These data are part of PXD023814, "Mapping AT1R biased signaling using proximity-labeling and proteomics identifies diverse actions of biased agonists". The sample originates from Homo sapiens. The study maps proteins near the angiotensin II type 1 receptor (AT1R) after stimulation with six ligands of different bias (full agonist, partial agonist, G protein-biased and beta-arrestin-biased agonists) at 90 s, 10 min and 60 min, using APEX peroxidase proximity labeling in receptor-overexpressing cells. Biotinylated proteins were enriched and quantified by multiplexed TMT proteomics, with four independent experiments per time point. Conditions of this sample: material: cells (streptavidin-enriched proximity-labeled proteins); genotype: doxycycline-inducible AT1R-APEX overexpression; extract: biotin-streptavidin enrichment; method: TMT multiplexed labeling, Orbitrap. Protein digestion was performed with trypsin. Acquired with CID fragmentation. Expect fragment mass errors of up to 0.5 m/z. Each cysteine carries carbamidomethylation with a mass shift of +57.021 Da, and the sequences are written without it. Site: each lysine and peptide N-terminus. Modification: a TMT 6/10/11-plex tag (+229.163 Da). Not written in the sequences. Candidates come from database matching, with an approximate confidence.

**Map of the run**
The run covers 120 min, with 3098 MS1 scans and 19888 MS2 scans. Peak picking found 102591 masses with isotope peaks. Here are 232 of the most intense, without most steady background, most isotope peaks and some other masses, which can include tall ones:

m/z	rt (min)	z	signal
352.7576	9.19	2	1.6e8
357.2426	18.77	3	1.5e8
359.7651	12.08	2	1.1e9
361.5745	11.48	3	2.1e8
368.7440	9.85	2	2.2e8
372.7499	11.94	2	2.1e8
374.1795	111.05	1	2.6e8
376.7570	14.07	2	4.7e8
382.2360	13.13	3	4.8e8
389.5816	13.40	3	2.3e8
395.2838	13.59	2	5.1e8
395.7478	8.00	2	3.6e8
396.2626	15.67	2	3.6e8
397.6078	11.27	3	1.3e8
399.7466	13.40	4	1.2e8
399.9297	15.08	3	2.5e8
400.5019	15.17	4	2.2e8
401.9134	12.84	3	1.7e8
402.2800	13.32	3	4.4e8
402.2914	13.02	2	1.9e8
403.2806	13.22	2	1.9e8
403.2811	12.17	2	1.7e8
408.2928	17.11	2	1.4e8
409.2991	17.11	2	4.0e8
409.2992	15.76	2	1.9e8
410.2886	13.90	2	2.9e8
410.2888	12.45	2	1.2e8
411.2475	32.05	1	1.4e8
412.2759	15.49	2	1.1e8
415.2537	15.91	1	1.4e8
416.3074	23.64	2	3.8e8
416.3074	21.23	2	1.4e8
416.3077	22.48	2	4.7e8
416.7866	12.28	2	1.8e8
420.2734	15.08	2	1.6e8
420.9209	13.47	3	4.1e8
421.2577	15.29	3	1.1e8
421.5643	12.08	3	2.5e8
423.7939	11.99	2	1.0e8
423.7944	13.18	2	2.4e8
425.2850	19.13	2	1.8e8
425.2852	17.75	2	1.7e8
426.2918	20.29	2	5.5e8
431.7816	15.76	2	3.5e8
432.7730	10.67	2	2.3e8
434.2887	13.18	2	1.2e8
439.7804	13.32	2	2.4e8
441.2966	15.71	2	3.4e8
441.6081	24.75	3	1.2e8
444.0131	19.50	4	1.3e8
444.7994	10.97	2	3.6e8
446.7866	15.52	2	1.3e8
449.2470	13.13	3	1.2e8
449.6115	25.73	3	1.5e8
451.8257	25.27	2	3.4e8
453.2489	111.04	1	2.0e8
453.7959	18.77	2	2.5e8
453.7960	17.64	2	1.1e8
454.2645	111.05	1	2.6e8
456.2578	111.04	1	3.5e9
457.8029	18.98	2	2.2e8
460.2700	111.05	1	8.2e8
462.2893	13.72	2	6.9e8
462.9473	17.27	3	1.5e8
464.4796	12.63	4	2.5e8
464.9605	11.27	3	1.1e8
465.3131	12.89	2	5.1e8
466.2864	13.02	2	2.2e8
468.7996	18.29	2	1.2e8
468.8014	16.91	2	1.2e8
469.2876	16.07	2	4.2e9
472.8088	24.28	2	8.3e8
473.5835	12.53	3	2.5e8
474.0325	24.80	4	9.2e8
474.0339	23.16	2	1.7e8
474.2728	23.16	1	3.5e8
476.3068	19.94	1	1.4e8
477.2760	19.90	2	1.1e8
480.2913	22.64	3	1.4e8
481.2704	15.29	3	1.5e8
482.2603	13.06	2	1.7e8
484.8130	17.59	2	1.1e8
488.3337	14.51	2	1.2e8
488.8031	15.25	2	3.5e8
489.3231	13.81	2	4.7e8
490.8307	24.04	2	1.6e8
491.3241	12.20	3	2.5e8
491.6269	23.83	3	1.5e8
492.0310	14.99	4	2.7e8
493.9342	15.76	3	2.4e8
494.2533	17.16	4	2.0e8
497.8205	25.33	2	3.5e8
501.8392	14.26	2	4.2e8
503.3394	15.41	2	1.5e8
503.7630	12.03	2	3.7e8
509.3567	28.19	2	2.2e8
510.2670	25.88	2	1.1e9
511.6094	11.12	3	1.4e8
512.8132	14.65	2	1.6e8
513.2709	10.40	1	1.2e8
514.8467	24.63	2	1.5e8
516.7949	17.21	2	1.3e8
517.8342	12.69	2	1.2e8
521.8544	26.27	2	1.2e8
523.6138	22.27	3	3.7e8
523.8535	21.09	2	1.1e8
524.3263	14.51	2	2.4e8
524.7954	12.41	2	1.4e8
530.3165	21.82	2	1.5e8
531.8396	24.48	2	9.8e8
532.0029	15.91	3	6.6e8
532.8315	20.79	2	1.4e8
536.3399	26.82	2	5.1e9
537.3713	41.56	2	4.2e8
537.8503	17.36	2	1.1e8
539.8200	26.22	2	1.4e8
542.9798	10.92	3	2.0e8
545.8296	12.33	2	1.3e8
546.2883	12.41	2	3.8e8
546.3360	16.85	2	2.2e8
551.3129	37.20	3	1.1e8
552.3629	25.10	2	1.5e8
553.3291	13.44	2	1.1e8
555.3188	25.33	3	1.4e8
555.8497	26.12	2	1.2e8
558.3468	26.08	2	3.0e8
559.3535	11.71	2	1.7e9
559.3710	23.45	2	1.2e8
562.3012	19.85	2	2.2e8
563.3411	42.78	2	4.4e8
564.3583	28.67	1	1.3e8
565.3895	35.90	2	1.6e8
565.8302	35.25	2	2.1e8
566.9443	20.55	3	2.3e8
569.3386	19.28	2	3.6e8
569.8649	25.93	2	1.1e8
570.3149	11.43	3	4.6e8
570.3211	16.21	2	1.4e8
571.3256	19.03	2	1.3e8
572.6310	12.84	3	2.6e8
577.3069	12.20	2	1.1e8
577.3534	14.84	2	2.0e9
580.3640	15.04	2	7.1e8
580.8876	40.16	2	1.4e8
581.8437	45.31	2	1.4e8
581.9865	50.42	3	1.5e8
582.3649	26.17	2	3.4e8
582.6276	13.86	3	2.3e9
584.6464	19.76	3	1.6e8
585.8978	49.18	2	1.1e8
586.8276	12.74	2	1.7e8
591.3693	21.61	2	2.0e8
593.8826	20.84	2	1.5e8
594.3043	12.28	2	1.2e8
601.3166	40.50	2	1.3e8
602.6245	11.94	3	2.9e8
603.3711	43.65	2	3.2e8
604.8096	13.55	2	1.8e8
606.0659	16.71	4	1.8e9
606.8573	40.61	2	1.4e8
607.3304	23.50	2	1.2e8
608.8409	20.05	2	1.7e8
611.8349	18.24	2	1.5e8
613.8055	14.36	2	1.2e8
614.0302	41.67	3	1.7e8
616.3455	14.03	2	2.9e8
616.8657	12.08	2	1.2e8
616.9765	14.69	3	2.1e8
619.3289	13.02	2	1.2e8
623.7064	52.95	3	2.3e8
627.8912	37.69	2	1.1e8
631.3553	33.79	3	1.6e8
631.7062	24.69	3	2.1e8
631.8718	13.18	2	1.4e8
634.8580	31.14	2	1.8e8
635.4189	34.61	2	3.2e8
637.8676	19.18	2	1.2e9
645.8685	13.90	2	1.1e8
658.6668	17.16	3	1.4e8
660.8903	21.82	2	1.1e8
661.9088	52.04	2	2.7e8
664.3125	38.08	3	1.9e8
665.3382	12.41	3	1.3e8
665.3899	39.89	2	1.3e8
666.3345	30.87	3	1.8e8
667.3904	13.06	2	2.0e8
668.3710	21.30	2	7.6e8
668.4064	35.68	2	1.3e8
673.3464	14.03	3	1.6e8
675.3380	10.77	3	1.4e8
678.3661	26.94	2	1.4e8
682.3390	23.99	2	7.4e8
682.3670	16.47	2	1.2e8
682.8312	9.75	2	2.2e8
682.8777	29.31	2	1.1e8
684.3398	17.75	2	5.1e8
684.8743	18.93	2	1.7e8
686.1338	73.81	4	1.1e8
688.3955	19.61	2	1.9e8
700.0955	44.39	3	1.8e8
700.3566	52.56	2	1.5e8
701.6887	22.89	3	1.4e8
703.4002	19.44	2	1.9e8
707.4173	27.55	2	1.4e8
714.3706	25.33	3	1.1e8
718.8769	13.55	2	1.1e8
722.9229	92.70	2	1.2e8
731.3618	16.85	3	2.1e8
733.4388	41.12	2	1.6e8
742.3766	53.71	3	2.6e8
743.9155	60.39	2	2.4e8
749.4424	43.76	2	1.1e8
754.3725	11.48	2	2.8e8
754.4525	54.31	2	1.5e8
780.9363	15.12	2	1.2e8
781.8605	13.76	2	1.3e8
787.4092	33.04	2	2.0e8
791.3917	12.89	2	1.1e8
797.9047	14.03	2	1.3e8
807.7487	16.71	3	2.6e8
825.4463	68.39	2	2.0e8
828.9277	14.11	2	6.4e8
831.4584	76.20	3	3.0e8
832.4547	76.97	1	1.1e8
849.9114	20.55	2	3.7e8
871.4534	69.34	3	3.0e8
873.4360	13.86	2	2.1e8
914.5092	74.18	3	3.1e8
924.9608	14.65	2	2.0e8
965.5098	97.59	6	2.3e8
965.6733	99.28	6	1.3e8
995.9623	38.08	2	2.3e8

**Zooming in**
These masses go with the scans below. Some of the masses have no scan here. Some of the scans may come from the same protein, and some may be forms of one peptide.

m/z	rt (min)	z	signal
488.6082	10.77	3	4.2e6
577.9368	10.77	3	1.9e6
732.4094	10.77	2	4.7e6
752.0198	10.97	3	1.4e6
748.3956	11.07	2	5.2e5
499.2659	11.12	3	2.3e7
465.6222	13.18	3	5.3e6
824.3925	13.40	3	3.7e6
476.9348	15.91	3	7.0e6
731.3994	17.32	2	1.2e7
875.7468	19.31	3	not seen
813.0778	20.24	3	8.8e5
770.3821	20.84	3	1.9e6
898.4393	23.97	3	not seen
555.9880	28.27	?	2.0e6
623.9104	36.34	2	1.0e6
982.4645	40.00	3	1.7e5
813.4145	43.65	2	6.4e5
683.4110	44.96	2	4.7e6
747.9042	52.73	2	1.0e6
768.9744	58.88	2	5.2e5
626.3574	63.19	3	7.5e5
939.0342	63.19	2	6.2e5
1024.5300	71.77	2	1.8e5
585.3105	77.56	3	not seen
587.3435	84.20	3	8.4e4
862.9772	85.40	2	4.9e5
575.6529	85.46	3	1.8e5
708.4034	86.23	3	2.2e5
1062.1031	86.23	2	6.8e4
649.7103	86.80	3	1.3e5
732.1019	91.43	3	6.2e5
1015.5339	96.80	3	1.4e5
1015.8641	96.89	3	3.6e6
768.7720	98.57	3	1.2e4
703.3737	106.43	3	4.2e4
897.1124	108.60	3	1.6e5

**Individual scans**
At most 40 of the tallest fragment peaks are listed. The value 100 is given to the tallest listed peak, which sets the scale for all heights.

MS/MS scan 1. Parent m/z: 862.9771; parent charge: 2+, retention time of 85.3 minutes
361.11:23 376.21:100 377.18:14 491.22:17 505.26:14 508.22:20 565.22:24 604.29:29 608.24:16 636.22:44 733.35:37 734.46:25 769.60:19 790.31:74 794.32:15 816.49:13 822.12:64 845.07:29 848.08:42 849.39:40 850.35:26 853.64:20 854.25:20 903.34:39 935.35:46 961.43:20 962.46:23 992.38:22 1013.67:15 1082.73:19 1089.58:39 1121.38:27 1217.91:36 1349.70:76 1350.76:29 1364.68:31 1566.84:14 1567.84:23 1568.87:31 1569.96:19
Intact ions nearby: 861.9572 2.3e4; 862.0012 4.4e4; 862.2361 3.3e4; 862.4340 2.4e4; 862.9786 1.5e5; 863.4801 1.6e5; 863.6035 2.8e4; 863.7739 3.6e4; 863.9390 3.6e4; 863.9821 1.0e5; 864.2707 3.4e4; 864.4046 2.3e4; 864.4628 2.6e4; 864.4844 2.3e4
Top candidate: MFGAWLGELDK
ID confidence: 99%
Lower-ranked matches: none in contention
Assignments: 376.21 is y1; 1349.70 is b10; 790.31 is y5; 935.35 is b6; 636.22 is b4; 1089.58 is y7; 903.34 is y6; 733.35 is y4; 1364.68 is y10; 1350.76 is b10 M+1; 604.29 is y3; 1121.38 is b8; 565.22 is b3; 361.11 is b1; 992.38 is b7; 508.22 is b2; 853.64 is precursor-H2O²⁺; 491.22 is y2; 608.24 is a4; 794.32 is a5; 377.18 is y1 M+1

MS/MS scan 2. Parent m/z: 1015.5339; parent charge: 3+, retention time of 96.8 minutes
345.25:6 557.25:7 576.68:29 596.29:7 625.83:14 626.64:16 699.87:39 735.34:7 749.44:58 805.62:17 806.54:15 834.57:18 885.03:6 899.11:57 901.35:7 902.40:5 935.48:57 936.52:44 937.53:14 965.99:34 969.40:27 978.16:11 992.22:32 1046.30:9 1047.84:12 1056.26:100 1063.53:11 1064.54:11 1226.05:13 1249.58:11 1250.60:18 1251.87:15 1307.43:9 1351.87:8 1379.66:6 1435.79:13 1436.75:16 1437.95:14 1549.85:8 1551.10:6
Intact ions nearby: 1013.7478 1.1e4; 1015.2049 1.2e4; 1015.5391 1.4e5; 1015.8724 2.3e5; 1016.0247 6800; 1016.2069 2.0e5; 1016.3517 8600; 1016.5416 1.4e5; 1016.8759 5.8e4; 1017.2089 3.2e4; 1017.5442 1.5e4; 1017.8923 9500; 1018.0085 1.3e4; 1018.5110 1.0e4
Top candidate: DPDVNMLHVFVLGEWQPIEYGK
ID confidence: 90%
Lower-ranked matches: none in contention
Assignments: 935.48 is y6; 936.52 is y6 M+1; 576.68 is b8²⁺; 1250.60 is b9; 805.62 is b12²⁺; 625.83 is b9²⁺ or y8²⁺; 1435.79 is y10; 1249.58 is y8; 1063.53 is y7; 901.35 is b6; 557.25 is b3; 596.29 is y3; 1379.66 is b10-H2O; 345.25 is b1; 902.40 is b6 M+1

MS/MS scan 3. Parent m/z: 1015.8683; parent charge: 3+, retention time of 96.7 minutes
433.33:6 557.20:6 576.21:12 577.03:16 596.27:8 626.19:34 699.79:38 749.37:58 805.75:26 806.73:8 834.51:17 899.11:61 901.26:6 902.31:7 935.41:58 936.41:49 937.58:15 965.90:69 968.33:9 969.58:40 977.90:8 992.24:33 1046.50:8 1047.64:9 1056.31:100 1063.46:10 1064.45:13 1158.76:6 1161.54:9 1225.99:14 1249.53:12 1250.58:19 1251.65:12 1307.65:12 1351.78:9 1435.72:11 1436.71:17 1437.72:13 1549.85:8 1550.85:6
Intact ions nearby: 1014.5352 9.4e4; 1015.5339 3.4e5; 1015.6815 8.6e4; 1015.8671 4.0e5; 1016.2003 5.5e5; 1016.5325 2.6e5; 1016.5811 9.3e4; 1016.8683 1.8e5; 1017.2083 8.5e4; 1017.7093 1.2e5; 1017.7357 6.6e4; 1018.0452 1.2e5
Relative to scan 2, this peptide measures about 1.00 Da heavier. Shared peaks include that scan's b3, b8²⁺, b12²⁺, y3, y6, y7, y8 and y10.
Top candidate: DPDVN(deam)MLHVFVLGEWQPIEYGK
ID confidence: 80%
Lower-ranked matches: none in contention
Assignments: 1056.31 is b16²⁺; 899.11 is b14²⁺; 749.37 is b11²⁺; 935.41 is y6; 699.79 is b10²⁺; 626.19 is b9²⁺; 992.24 is b15²⁺; 805.75 is b12²⁺; 834.51 is b13²⁺; 577.03 is b8²⁺; 1225.99 is b19²⁺; 1249.53 is y8; 1435.72 is y10; 1063.46 is y7; 1161.54 is b18²⁺; 596.27 is y3; 1046.50 is y7-NH3; 902.31 is b6; 901.26 is y21³⁺; 557.20 is b3; 433.33 is y2

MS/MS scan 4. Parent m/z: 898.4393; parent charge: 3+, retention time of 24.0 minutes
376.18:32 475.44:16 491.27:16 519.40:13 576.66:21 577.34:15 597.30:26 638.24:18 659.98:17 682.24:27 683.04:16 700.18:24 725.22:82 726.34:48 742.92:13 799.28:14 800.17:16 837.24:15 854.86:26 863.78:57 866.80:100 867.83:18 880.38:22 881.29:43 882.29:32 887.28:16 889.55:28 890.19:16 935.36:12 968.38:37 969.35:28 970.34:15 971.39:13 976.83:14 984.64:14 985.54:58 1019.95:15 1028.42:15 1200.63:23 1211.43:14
Top candidate: DNQIHEADTTENQSGVSFDK
ID confidence: 99%
Lower-ranked matches: none in contention
Assignments: 725.22 is y4; 863.78 is b13²⁺; 726.34 is y4 M+1; 881.29 is y6; 968.38 is y7; 376.18 is y1; 969.35 is y7 M+1; 682.24 is b4-H2O; 700.18 is b4; 576.66 is b8²⁺; 638.24 is y3; 491.27 is y2; 1028.42 is b17²⁺; 837.24 is b5; 984.64 is b16²⁺; 799.28 is b12²⁺; 519.40 is b7²⁺; 935.36 is b15²⁺

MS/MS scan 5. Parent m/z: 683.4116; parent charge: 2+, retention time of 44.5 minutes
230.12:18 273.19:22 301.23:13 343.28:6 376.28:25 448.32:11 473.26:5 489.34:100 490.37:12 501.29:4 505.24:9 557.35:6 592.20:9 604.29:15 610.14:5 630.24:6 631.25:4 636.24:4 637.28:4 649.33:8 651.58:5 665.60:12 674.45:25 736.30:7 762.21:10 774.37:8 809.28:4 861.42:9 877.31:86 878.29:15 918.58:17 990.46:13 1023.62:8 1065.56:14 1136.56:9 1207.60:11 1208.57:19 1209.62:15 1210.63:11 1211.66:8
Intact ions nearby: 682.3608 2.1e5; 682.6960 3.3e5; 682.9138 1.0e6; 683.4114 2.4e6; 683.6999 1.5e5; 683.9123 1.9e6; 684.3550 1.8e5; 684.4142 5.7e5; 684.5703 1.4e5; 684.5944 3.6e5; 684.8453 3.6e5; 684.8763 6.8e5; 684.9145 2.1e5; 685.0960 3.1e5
Top candidate: AFGSGIDIK
ID confidence: 99%
Lower-ranked matches: none in contention
Assignments: 489.34 is y2; 877.31 is b7; 376.28 is y1; 674.45 is precursor-H2O²⁺; 273.19 is a1; 918.58 is y7; 604.29 is y3; 878.29 is b7 M+1; 1065.56 is y8; 301.23 is b1; 990.46 is b8; 490.37 is y2 M+1; 448.32 is b2; 762.21 is b6; 861.42 is y6; 592.20 is b4; 505.24 is b3; 774.37 is y5; 649.33 is b5

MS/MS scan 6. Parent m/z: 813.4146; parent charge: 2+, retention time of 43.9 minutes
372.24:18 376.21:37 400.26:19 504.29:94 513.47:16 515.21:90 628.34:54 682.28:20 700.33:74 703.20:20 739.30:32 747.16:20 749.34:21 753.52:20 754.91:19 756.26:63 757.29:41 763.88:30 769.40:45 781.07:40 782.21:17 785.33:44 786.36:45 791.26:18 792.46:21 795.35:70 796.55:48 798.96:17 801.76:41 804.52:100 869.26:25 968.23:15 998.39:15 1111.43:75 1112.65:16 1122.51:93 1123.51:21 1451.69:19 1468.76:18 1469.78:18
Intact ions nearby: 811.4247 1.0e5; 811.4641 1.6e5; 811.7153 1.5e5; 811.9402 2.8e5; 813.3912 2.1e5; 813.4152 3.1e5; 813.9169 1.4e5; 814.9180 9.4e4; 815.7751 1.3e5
Top candidate: GLDIESYDSLER
ID confidence: 99%
Lower-ranked matches: none in contention
Assignments: 804.52 is precursor-H2O²⁺; 504.29 is y4; 1122.51 is b8; 515.21 is b3; 1111.43 is y9; 628.34 is b4; 739.30 is b5-H2O; 869.26 is y7; 1123.51 is b8 M+1; 400.26 is b2; 1451.69 is b11; 372.24 is a2; 998.39 is y8

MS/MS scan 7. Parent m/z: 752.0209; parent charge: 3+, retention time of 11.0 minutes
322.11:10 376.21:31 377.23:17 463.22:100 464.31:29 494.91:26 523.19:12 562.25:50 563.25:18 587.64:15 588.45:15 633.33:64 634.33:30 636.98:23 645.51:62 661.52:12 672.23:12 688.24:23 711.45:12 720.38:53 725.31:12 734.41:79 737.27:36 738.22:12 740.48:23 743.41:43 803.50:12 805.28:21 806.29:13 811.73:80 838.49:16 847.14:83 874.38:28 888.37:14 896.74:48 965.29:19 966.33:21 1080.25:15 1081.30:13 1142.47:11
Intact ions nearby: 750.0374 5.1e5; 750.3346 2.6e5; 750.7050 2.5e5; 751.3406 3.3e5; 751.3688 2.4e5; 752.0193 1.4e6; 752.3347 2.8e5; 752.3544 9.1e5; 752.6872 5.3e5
Top candidate: EYSQHNGEDCGDAVSK
ID confidence: 99%
Lower-ranked matches: none in contention
Assignments: 463.22 is y2; 847.14 is b13²⁺; 811.73 is b12²⁺; 633.33 is y4; 645.51 is b9²⁺; 562.25 is y3; 896.74 is b14²⁺; 737.27 is b4; 376.21 is y1; 634.33 is y4 M+1; 464.31 is y2 M+1; 874.38 is b5; 494.91 is b6²⁺; 805.28 is y6; 965.29 is y7; 563.25 is y3 M+1; 587.64 is b8²⁺; 806.29 is y6 M+1; 738.22 is b4 M+1; 523.19 is b7²⁺; 725.31 is b10²⁺

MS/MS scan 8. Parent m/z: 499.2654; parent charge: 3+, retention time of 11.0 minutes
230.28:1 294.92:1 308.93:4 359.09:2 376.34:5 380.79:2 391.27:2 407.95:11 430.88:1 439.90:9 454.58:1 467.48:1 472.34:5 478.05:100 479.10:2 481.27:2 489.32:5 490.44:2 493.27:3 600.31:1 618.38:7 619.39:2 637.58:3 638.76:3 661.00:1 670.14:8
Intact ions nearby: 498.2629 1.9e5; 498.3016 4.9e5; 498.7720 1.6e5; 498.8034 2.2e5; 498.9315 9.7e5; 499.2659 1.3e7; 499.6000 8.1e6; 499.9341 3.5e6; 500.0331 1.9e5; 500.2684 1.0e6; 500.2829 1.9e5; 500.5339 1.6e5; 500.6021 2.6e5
Top candidate: DRDM(ox)DELK
ID confidence: 99%
Lower-ranked matches: none in contention
Assignments: 439.90 is b5²⁺; 618.38 is y3; 472.34 is y2-NH3; 489.32 is y2; 376.34 is y1; 308.93 is b3²⁺; 493.27 is precursor-H2O³⁺; 619.39 is y3 M+1

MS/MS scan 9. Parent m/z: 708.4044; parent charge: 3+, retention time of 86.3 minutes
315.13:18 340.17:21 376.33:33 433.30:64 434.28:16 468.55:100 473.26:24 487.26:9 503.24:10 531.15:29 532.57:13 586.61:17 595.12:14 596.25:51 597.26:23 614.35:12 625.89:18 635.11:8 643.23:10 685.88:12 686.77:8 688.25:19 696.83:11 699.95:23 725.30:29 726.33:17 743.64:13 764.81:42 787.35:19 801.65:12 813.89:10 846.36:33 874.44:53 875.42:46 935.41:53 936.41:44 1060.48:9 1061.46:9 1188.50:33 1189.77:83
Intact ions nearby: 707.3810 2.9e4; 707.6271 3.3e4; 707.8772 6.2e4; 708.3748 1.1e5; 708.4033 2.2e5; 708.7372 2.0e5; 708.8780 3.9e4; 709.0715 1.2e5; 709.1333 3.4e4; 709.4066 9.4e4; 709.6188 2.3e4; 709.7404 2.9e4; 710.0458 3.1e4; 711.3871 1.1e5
Top candidate: VFVLGEWQPIEYGK
ID confidence: 99%
Lower-ranked matches: none in contention
Assignments: 468.55 is y6²⁺; 433.30 is y2; 874.44 is b6 or b13²⁺; 935.41 is y6; 596.25 is y3; 764.81 is b11²⁺; 1188.50 is b8; 376.33 is y1; 846.36 is b12²⁺; 531.15 is b7²⁺; 725.30 is y4; 699.95 is b10²⁺; 597.26 is y3 M+1; 688.25 is b4; 726.33 is y4 M+1; 434.28 is y2 M+1; 595.12 is b8²⁺; 532.57 is y7²⁺; 643.23 is b9²⁺; 1060.48 is b7

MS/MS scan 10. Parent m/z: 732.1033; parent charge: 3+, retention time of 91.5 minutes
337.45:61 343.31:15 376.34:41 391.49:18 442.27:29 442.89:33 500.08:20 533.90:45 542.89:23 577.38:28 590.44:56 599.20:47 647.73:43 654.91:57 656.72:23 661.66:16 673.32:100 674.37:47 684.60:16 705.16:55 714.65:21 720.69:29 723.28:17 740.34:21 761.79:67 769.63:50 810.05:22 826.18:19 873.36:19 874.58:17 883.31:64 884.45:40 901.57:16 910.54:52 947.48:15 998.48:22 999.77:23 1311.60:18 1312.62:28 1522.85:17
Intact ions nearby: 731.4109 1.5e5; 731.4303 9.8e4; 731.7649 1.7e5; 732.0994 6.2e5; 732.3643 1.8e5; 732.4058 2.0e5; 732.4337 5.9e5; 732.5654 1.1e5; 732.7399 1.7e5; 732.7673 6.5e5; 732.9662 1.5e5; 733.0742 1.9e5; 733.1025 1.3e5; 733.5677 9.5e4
Top candidate: IPMTNSPLLDPLPSLK
ID confidence: 99%
Lower-ranked matches: none in contention
Assignments: 673.32 is y4; 761.79 is y12²⁺ or b12²⁺; 883.31 is y6; 337.45 is y4²⁺; 705.16 is y11²⁺ or b11²⁺; 599.20 is b9²⁺; 674.37 is y4 M+1; 376.34 is y1; 884.45 is y6 M+1; 442.27 is y6²⁺; 656.72 is b10²⁺; 998.48 is y7; 810.05 is b13²⁺; 500.08 is y7²⁺; 873.36 is b6; 1311.60 is b10; 1522.85 is y12; 661.66 is y10²⁺; 343.31 is b1

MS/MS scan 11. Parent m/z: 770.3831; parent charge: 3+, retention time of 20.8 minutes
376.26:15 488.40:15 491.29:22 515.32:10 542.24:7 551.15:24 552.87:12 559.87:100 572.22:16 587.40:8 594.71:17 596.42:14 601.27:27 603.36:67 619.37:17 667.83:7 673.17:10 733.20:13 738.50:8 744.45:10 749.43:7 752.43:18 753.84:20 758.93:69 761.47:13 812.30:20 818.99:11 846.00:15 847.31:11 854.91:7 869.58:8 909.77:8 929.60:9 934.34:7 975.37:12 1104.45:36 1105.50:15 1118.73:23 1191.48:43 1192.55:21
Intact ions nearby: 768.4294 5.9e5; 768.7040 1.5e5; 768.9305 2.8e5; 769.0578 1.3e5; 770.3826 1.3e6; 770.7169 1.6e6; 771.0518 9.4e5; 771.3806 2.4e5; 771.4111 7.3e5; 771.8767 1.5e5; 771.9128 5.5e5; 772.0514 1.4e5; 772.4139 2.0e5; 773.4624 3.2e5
Top candidate: EIEPNYESPSSNNQDK
ID confidence: 99%
Lower-ranked matches: none in contention
Assignments: 559.87 is y8²⁺; 603.36 is y9²⁺; 1191.48 is b8; 1104.45 is b7; 601.27 is b3; 1118.73 is y8; 491.29 is y2; 1192.55 is b8 M+1; 812.30 is b5; 619.37 is y3; 1105.50 is b7 M+1; 376.26 is y1; 846.00 is b13²⁺ or y13-H2O²⁺; 596.42 is b8²⁺; 733.20 is y4; 552.87 is b7²⁺; 975.37 is b6; 847.31 is y5; 909.77 is b14²⁺; 587.40 is b8-H2O²⁺; 749.43 is y11²⁺; 667.83 is y10²⁺; 854.91 is y13²⁺; 934.34 is y6

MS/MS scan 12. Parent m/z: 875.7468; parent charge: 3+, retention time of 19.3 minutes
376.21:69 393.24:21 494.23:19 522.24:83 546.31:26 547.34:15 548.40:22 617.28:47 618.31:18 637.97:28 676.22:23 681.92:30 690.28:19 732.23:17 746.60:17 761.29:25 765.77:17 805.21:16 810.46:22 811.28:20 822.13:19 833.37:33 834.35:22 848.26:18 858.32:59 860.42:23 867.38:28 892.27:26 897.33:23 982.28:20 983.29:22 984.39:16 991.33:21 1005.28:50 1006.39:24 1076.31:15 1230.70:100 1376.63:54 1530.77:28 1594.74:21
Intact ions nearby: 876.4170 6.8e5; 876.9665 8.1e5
Top candidate: DQGGYTMHQDQEGDTDAGLK selected as M+1
ID confidence: 70%
Lower-ranked matches: DQ(deam)GGYTMHQDQEGDTDAGLK, 10%
Assignments (first sequence): 376.21 is y1; 1005.28 is y8; 617.28 is y4; 833.37 is y6; 681.92 is b10²⁺; 546.31 is y3; 1006.39 is y8 M+1; 548.40 is y13³⁺; 810.46 is b12²⁺; 834.35 is y6 M+1; 982.28 is b7; 822.13 is y13²⁺; 618.31 is y4 M+1; 732.23 is b5-H2O or y5; 1076.31 is y18²⁺

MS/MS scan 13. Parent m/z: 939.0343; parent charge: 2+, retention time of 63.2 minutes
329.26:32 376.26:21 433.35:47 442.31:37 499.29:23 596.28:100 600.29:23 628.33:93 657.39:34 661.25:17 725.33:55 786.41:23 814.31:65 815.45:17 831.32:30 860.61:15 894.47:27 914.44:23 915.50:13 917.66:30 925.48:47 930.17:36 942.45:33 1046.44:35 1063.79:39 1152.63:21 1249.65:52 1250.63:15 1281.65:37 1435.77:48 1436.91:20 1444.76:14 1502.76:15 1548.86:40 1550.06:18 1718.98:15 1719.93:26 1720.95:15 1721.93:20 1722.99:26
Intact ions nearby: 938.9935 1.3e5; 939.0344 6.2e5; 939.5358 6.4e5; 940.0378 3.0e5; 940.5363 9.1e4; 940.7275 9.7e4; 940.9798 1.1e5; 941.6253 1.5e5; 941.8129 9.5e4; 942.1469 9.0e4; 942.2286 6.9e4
Against scan 9, this peptide measures about 246.14 Da lighter. Shared peaks include that scan's y1, y2, y3 and y4. Shifted by that mass: scan 9's b4 to 442.31 (b2 here), b7 to 814.31 (b5 here), b8 to 942.45 (b6 here).
Top candidate: VLGEWQPIEYGK
ID confidence: 99%
Lower-ranked matches: none in contention
Assignments: 596.28 is y3; 628.33 is b4; 814.31 is b5; 725.33 is y4; 1249.65 is y8; 1435.77 is y10; 925.48 is b6-NH3; 433.35 is y2; 1548.86 is y11; 1063.79 is y7; 442.31 is b2; 1281.65 is b9; 930.17 is precursor-H2O²⁺; 942.45 is b6; 329.26 is b1; 786.41 is a5; 600.29 is a4; 499.29 is b3; 914.44 is a6; 1152.63 is b8; 376.26 is y1; 1436.91 is y10 M+1; 815.45 is b5 M+1; 1250.63 is y8 M+1; 1444.76 is b10

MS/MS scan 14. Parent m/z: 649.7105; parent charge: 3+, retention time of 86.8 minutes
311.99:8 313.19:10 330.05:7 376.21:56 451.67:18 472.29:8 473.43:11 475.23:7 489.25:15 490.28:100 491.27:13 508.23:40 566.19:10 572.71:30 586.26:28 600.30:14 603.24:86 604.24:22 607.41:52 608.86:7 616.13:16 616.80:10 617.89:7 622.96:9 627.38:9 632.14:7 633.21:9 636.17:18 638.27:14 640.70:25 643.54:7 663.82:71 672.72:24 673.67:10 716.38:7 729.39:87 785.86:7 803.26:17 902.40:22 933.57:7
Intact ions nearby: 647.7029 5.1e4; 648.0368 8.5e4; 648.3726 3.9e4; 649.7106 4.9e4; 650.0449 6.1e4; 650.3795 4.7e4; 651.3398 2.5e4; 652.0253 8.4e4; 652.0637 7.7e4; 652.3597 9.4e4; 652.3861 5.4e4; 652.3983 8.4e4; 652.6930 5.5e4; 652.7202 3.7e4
Top candidate: NSTAAEVIESLINK
ID confidence: 90%
Lower-ranked matches: none in contention
Assignments: 490.28 is y2; 729.39 is b12²⁺; 603.24 is b4 or y3; 663.82 is b11-H2O²⁺ or y10-H2O²⁺; 376.21 is y1; 607.41 is b10-H2O²⁺; 508.23 is b8²⁺; 572.71 is b9²⁺ or y8²⁺; 586.26 is b4-NH3 or y3-NH3; 672.72 is b11²⁺ or y10²⁺; 902.40 is b7; 451.67 is b7²⁺; 803.26 is b6; 616.13 is b10²⁺; 491.27 is y2 M+1; 472.29 is y2-H2O; 716.38 is y4

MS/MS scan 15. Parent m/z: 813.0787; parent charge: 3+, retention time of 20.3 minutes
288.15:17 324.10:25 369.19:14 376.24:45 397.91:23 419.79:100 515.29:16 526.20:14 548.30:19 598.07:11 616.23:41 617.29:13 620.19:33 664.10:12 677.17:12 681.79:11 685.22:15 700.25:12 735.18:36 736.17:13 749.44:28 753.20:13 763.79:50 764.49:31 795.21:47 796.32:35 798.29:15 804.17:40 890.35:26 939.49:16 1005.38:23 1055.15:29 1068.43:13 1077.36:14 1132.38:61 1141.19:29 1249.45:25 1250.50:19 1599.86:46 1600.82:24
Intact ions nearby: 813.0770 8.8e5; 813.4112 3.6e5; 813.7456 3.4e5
Top candidate: VSVTPPEESQNSDTPPRPDR
ID confidence: 90%
Lower-ranked matches: none in contention
Assignments: 419.79 is y7²⁺; 1132.38 is b19²⁺; 1599.86 is b13; 616.23 is b4; 1055.15 is y19²⁺; 890.35 is b15-H2O²⁺; 1600.82 is b13 M+1; 515.29 is b3; 939.49 is b7; 685.22 is y12²⁺; 369.19 is y3-H2O or y6²⁺; 526.20 is y4-NH3; 617.29 is b4 M+1; 1068.43 is b8

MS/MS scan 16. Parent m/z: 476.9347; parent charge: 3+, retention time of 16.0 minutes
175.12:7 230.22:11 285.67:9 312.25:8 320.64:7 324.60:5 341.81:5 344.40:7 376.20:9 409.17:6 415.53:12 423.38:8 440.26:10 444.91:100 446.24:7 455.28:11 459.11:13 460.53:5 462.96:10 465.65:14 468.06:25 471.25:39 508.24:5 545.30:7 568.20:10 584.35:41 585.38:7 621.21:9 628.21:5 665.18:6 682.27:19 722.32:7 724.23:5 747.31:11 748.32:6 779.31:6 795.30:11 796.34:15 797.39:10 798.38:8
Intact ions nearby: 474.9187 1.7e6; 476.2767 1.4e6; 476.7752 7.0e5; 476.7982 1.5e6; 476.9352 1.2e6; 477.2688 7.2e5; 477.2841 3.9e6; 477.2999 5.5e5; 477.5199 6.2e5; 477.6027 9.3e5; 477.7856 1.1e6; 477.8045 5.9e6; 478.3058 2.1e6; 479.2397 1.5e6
Top candidate: LQLYNQQHR
ID confidence: 99%
Lower-ranked matches: none in contention
Assignments: 584.35 is b3; 471.25 is b2; 682.27 is y5; 747.31 is b4; 440.26 is y3; 568.20 is y4; 423.38 is y6²⁺; 312.25 is y2; 175.12 is y1; 585.38 is b3 M+1; 748.32 is b4 M+1; 341.81 is y5²⁺

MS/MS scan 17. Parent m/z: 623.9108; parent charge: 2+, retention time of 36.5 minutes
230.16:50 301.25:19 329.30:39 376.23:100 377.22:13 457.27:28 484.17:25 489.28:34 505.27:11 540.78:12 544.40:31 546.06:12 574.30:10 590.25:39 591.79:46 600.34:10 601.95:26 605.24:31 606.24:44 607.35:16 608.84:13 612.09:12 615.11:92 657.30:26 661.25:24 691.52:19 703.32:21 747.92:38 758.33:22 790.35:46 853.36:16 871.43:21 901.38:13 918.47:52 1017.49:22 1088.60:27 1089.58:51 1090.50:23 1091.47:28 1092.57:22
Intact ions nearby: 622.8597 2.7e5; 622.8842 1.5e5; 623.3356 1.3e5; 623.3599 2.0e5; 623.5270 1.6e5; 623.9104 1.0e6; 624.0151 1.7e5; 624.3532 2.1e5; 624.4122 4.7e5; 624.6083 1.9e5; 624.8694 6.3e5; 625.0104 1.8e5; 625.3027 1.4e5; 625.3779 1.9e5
Top candidate: VQSLTIK
ID confidence: 99%
Lower-ranked matches: none in contention
Assignments: 376.23 is y1; 615.11 is precursor-H2O²⁺; 918.47 is y6; 790.35 is y5; 590.25 is y3; 329.30 is b1; 489.28 is y2; 544.40 is b3; 457.27 is b2; 657.30 is b4; 758.33 is b5; 703.32 is y4; 871.43 is b6; 301.25 is a1; 853.36 is b6-H2O; 901.38 is y6-NH3; 377.22 is y1 M+1

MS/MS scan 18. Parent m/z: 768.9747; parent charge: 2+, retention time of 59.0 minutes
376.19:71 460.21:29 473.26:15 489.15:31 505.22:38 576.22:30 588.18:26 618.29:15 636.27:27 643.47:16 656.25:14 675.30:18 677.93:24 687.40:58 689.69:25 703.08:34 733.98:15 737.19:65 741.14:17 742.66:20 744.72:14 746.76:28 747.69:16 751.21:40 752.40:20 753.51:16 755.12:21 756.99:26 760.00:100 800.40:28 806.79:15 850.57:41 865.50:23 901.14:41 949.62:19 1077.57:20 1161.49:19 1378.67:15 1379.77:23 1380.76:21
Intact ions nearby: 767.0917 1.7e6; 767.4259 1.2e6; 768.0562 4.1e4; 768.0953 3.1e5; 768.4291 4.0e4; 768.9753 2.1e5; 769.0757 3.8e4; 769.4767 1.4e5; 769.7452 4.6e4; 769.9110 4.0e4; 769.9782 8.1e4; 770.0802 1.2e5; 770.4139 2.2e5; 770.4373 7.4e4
Top candidate: TEQVITFLK
ID confidence: 99%
Lower-ranked matches: none in contention
Assignments: 760.00 is precursor-H2O²⁺; 376.19 is y1; 737.19 is y4; 687.40 is b4; 901.14 is b6; 850.57 is y5; 489.15 is y2; 460.21 is b2; 800.40 is b5; 636.27 is y3; 588.18 is b3; 1077.57 is y7; 949.62 is y6; 1161.49 is b8; 618.29 is y3-H2O

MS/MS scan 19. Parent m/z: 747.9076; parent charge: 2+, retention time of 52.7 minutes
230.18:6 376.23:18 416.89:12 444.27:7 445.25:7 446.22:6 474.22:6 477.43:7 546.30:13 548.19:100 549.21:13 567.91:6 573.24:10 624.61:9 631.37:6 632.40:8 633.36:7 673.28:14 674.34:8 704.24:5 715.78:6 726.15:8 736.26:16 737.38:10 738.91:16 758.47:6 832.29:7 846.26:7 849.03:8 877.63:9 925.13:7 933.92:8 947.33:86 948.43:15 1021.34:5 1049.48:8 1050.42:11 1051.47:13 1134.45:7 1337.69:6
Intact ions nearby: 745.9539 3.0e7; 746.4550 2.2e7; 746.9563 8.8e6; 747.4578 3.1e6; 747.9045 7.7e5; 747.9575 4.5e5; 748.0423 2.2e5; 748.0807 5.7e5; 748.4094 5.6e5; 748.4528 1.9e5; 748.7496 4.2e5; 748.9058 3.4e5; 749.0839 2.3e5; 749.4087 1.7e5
Top candidate: MLVMQDPIYR
ID confidence: 95%
Lower-ranked matches: none in contention
Assignments: 548.19 is y4; 947.33 is b6; 738.91 is precursor-H2O²⁺; 948.43 is b6 M+1; 549.21 is y4 M+1; 573.24 is b3; 1134.45 is y9; 832.29 is b5; 567.91 is y9²⁺; 474.22 is b2; 1021.34 is y8; 704.24 is b4

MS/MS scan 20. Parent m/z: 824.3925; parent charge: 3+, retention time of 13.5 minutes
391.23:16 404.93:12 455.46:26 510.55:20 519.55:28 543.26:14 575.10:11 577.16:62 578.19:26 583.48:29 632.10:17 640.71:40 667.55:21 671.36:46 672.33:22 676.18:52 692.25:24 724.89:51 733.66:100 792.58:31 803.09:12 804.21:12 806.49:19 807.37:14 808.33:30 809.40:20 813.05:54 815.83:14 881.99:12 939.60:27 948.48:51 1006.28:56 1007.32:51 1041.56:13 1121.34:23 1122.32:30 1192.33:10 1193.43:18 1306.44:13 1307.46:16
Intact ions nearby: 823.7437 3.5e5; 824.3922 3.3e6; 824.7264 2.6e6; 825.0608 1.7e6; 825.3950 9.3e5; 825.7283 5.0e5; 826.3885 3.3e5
Top candidate: LSLQHTQQNADGQEDGESER
ID confidence: 99%
Lower-ranked matches: none in contention
Assignments: 733.66 is b11²⁺; 577.16 is y5; 1006.28 is y9; 676.18 is b10²⁺; 671.36 is b4; 640.71 is b9²⁺; 808.33 is b5; 583.48 is b8²⁺; 519.55 is b7²⁺; 578.19 is y5 M+1; 455.46 is b6²⁺; 692.25 is y6; 1121.34 is y10; 672.33 is b4 M+1; 391.23 is y3; 543.26 is b3; 1306.44 is y12; 404.93 is b5²⁺; 1192.33 is y11

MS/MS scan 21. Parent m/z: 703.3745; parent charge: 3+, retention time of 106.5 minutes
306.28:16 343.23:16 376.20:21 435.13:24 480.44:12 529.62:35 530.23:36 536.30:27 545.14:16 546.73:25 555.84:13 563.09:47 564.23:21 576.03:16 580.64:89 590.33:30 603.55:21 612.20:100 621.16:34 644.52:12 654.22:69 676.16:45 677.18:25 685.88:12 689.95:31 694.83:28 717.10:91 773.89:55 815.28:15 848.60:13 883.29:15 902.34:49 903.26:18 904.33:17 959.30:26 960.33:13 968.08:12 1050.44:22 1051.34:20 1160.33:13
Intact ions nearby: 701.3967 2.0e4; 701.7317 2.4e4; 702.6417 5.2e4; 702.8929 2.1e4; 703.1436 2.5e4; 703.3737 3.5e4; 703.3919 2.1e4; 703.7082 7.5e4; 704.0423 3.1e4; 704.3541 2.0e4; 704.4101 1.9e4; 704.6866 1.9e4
Top candidate: IPEEFNVFNLIQEMR
ID confidence: 99%
Lower-ranked matches: none in contention
Assignments: 717.10 is b10²⁺; 773.89 is b11²⁺; 902.34 is b13²⁺; 563.09 is y4; 676.16 is y5; 530.23 is b7²⁺; 959.30 is b6; 677.18 is y5 M+1; 435.13 is y3; 1050.44 is y8; 564.23 is y4 M+1; 603.55 is b8²⁺; 545.14 is y4-H2O; 343.23 is b1; 883.29 is y14²⁺; 960.33 is b6 M+1

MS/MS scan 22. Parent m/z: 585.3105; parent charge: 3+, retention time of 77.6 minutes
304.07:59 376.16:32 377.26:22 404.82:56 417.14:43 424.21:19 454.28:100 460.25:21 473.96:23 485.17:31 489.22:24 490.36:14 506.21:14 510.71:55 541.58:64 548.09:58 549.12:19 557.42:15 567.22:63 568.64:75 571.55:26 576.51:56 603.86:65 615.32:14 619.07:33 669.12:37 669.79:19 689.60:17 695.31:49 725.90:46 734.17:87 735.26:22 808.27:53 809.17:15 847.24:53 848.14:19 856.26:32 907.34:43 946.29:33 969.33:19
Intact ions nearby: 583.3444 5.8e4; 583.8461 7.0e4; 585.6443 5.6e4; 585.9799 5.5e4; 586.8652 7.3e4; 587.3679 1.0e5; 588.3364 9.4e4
Top candidate: TGCFIVIDAMLER
ID confidence: 99%
Lower-ranked matches: none in contention
Assignments: 454.28 is b6²⁺; 734.17 is y6; 568.64 is b8²⁺; 603.86 is y10²⁺ or b9²⁺; 304.07 is y2; 548.09 is y4 or b3; 510.71 is b7²⁺; 847.24 is y7; 808.27 is b5; 695.31 is b4; 725.90 is b11²⁺; 907.34 is b6; 417.14 is y3; 669.12 is b10²⁺; 946.29 is y8; 619.07 is y5; 473.96 is y8²⁺; 735.26 is y6 M+1; 848.14 is y7 M+1; 424.21 is y7²⁺; 809.17 is b5 M+1

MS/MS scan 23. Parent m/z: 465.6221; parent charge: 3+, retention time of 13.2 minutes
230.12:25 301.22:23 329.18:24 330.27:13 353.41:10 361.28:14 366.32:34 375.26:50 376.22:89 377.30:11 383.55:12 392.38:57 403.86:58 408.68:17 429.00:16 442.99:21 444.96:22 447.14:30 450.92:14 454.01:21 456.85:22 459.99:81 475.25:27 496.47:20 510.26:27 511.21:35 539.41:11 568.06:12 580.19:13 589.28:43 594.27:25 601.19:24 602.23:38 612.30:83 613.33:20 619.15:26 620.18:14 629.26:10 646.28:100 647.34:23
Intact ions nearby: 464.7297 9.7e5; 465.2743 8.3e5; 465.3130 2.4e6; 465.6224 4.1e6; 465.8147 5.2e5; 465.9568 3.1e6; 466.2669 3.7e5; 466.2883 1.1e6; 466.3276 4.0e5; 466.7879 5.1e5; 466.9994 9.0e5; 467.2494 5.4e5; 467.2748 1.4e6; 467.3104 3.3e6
Top candidate: APITHGNVK
ID confidence: 99%
Lower-ranked matches: none in contention
Assignments: 646.28 is y4; 376.22 is y1; 612.30 is b4; 403.86 is b6²⁺; 392.38 is y5²⁺; 375.26 is b5²⁺; 589.28 is y3; 511.21 is b3; 366.32 is b5-H2O²⁺; 475.25 is y2; 510.26 is b8²⁺; 594.27 is b4-H2O; 301.22 is b1; 647.34 is y4 M+1; 442.99 is y6²⁺; 613.33 is b4 M+1; 377.30 is y1 M+1

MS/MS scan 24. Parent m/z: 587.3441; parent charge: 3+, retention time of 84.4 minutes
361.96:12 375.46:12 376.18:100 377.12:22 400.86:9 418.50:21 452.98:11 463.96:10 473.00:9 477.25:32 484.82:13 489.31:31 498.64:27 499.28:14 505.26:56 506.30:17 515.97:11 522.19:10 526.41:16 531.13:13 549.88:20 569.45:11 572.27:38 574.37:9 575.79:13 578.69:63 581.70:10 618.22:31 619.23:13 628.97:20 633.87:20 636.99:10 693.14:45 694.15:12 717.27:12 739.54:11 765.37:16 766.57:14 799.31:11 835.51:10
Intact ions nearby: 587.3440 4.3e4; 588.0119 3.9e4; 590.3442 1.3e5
Top candidate: LHELLCFLEK
ID confidence: 75%
Lower-ranked matches: none in contention
Assignments: 376.18 is y1; 505.26 is y2; 693.14 is b9²⁺; 572.27 is b7²⁺; 618.22 is y3; 489.31 is b6-H2O²⁺; 377.12 is y1 M+1; 418.50 is b5²⁺; 506.30 is y2 M+1; 765.37 is y4; 619.23 is y3 M+1; 835.51 is b5

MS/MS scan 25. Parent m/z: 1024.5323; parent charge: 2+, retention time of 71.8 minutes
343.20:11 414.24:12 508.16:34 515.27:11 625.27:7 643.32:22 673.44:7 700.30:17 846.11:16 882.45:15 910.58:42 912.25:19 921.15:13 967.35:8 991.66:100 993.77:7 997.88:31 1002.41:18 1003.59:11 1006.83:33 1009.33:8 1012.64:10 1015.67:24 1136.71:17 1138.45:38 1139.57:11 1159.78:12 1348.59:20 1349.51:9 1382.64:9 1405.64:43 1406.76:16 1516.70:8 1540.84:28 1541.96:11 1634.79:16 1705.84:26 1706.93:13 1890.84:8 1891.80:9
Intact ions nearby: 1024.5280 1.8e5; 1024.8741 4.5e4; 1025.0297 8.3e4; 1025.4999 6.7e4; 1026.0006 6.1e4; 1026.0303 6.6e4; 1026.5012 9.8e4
Top candidate: IATQGPLPETMGDFWR
ID confidence: 99%
Lower-ranked matches: none in contention
Assignments: 1405.64 is y12; 910.58 is b7; 1138.45 is y9; 508.16 is y3; 1540.84 is b13; 1705.84 is y15; 1015.67 is precursor-H2O²⁺; 643.32 is b4; 1348.59 is y11; 912.25 is y7; 1136.71 is b9; 700.30 is b5; 1406.76 is y12 M+1; 1634.79 is y14; 882.45 is a7; 1706.93 is y15 M+1; 414.24 is b2; 343.20 is b1; 1541.96 is b13 M+1; 1139.57 is y9 M+1; 515.27 is b3; 1349.51 is y11 M+1; 1516.70 is y13-NH3; 625.27 is b4-H2O

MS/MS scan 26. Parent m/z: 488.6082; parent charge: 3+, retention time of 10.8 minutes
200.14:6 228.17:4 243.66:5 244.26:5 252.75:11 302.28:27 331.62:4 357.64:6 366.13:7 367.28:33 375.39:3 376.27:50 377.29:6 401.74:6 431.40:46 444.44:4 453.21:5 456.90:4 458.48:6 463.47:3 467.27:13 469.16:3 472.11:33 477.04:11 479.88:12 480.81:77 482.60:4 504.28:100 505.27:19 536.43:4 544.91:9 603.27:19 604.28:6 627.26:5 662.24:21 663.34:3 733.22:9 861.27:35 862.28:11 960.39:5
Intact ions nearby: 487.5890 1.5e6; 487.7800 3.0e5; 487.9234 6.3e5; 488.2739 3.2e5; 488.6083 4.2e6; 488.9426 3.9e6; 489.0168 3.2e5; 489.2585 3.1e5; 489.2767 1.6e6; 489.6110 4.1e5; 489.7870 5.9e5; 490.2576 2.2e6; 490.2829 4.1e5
Top candidate: ESSEAQVQK
ID confidence: 99%
Lower-ranked matches: none in contention
Assignments: 504.28 is y2; 480.81 is b7²⁺; 376.27 is y1; 431.40 is b6²⁺; 861.27 is b6; 367.28 is b5²⁺; 302.28 is y3²⁺; 662.24 is b4; 505.27 is y2 M+1; 603.27 is y3; 862.28 is b6 M+1; 252.75 is y2²⁺; 544.91 is b8²⁺; 733.22 is b5; 366.13 is y4²⁺; 377.29 is y1 M+1; 401.74 is y5²⁺; 604.28 is y3 M+1; 960.39 is b7; 482.60 is precursor-H2O³⁺; 331.62 is b4²⁺; 663.34 is b4 M+1

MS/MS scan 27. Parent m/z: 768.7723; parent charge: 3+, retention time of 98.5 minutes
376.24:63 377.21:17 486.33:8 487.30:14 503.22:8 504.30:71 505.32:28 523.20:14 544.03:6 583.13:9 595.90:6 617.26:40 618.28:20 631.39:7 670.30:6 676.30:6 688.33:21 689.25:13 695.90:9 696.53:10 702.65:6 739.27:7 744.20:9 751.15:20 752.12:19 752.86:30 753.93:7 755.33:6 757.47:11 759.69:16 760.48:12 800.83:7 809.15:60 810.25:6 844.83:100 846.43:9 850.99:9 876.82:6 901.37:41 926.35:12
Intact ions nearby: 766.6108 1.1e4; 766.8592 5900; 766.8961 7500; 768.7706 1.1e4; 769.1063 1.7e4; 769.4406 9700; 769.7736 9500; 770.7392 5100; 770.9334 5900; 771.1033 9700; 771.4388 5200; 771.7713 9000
Top candidate: FPQTATEWAEILALQK
ID confidence: 90%
Lower-ranked matches: none in contention
Assignments: 844.83 is b13²⁺; 504.30 is y2; 376.24 is y1; 809.15 is b12²⁺; 901.37 is b14²⁺; 617.26 is y3; 752.86 is b11²⁺; 505.32 is y2 M+1; 688.33 is y4; 618.28 is y3 M+1; 487.30 is y2-NH3; 695.90 is b10²⁺; 486.33 is y2-H2O; 631.39 is b9²⁺; 595.90 is b8²⁺

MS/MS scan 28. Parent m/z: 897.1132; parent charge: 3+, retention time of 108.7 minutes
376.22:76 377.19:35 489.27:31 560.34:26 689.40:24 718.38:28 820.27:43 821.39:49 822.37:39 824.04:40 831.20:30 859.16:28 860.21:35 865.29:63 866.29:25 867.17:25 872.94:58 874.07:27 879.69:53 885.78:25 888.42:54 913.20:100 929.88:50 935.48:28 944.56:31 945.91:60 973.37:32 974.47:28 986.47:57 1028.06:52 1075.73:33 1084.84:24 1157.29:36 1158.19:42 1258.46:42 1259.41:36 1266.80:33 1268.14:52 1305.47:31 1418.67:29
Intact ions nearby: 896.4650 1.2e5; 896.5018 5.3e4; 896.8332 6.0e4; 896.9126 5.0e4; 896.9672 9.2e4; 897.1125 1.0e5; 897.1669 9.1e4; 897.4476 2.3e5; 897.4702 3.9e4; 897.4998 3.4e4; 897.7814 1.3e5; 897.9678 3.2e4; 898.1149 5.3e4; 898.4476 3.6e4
Top candidate: unidentified

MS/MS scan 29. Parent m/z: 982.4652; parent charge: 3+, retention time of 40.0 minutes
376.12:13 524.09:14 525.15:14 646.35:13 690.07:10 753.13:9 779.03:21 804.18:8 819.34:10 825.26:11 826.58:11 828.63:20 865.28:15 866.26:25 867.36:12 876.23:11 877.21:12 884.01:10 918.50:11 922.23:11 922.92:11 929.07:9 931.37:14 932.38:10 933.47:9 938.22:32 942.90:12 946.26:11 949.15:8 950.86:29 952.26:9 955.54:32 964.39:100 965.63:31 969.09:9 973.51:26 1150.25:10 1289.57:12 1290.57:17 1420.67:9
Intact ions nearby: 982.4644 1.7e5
Top candidate: CNGEWVSQNDHVTQEGLDEATGLR selected as M+1
ID confidence: 90%
Lower-ranked matches: none in contention
Assignments: 779.03 is b11²⁺; 828.63 is b12²⁺; 931.37 is y9; 646.35 is y6; 1289.57 is y12; 942.90 is b14²⁺; 876.23 is b5; 932.38 is y9 M+1; 1150.25 is b18²⁺; 819.34 is b12-H2O²⁺; 690.07 is b4

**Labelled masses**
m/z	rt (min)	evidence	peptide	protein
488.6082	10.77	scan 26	ESSEAQVQK	PRRC2C
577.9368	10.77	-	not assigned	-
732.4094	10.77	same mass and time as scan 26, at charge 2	ESSEAQVQK	PRRC2C
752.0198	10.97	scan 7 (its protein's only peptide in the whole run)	EYSQHNGEDCGDAVSK	CAMSAP1 (rests on one peptide)
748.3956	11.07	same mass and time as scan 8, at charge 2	DRDM(ox)DELK	ATP1A1
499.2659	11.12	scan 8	DRDM(ox)DELK	ATP1A1
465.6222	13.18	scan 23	APITHGNVK	PEAK1
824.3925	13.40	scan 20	LSLQHTQQNADGQEDGESER	NOS1AP
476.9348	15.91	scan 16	LQLYNQQHR	TSPAN33
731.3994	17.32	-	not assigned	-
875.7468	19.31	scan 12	DQGGYTMHQDQEGDTDAGLK selected as M+1 (uncertain)	MAPT (or a close relative), if the peptide is right
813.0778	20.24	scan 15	VSVTPPEESQNSDTPPRPDR	PTPN12
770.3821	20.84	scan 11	EIEPNYESPSSNNQDK	PEAK1
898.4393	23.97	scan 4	DNQIHEADTTENQSGVSFDK	ATP1A1
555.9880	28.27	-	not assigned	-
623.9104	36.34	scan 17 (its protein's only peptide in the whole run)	VQSLTIK	ANKRD50 (rests on one peptide)
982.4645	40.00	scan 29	CNGEWVSQNDHVTQEGLDEATGLR selected as M+1	UNC5B
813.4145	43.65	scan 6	GLDIESYDSLER	PEAK1
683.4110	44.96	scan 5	AFGSGIDIK	PRRC2C
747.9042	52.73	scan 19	MLVMQDPIYR	NOS1AP
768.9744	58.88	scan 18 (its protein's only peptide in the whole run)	TEQVITFLK	PPP6R2 (rests on one peptide)
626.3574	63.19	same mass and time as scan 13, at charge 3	VLGEWQPIEYGK	FADS2
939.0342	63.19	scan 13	VLGEWQPIEYGK	FADS2
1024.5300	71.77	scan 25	IATQGPLPETMGDFWR	PTPRF
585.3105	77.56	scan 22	TGCFIVIDAMLER	PTPRF (or a close relative)
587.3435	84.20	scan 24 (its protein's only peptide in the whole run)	LHELLCFLEK (uncertain)	ITPRIP, if the peptide is right (rests on one peptide)
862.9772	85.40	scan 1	MFGAWLGELDK	RAPH1
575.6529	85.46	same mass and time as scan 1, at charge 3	MFGAWLGELDK	RAPH1
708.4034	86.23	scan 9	VFVLGEWQPIEYGK	FADS2
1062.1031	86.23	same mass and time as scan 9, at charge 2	VFVLGEWQPIEYGK	FADS2
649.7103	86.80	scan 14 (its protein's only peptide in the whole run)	NSTAAEVIESLINK	MYO9A (rests on one peptide)
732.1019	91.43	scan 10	IPMTNSPLLDPLPSLK	UNC5B
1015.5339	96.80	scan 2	DPDVNMLHVFVLGEWQPIEYGK	FADS2
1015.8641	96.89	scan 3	DPDVN(deam)MLHVFVLGEWQPIEYGK (uncertain)	FADS2, if the peptide is right
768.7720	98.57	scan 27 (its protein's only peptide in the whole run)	FPQTATEWAEILALQK	GRAMD1A (rests on one peptide)
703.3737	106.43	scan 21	IPEEFNVFNLIQEMR	PTPN12
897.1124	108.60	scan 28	not assigned	-

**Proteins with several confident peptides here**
- Scans 2, 9 and 13: 3 peptides of Acyl-CoA 6-desaturase (FADS2, O95864). These scans cover residues 230-251 of its 444 residues. Scan 3 may belong here too.
- Scans 4 and 8: 2 peptides of Sodium/potassium-transporting ATPase subunit alpha-1 (ATP1A1, P05023). These scans cover residues 29-36 and 394-413 of its 1023 residues.
- Scans 5 and 26: 2 peptides of Protein PRRC2C (PRRC2C, Q9Y520). These scans cover residues 865-873 and 2662-2670 of its 2896 residues.
- Scans 6, 11 and 23: 3 peptides of Inactive tyrosine-protein kinase PEAK1 (PEAK1, Q9H792). These scans cover residues 36-44, 382-397 and 1209-1220 of its 1746 residues.
- Scans 10 and 29: 2 peptides of Netrin receptor UNC5B (UNC5B, Q8IZJ1). These scans cover residues 81-104 and 466-481 of its 945 residues.
- Scans 15 and 21: 2 peptides of Tyrosine-protein phosphatase non-receptor type 12 (PTPN12, Q05209). These scans cover residues 256-270 and 506-525 of its 780 residues.
- Scans 19 and 20: 2 peptides of Carboxyl-terminal PDZ ligand of neuronal nitric oxide synthase protein (NOS1AP, O75052). These scans cover residues 106-115 and 171-190 of its 506 residues.
- Scans 22 and 25: 2 peptides of Receptor-type tyrosine-protein phosphatase F (PTPRF, P10586). These scans cover residues 1421-1436 and 1555-1567 of its 1907 residues. 1 of the peptides could also come from a close relative.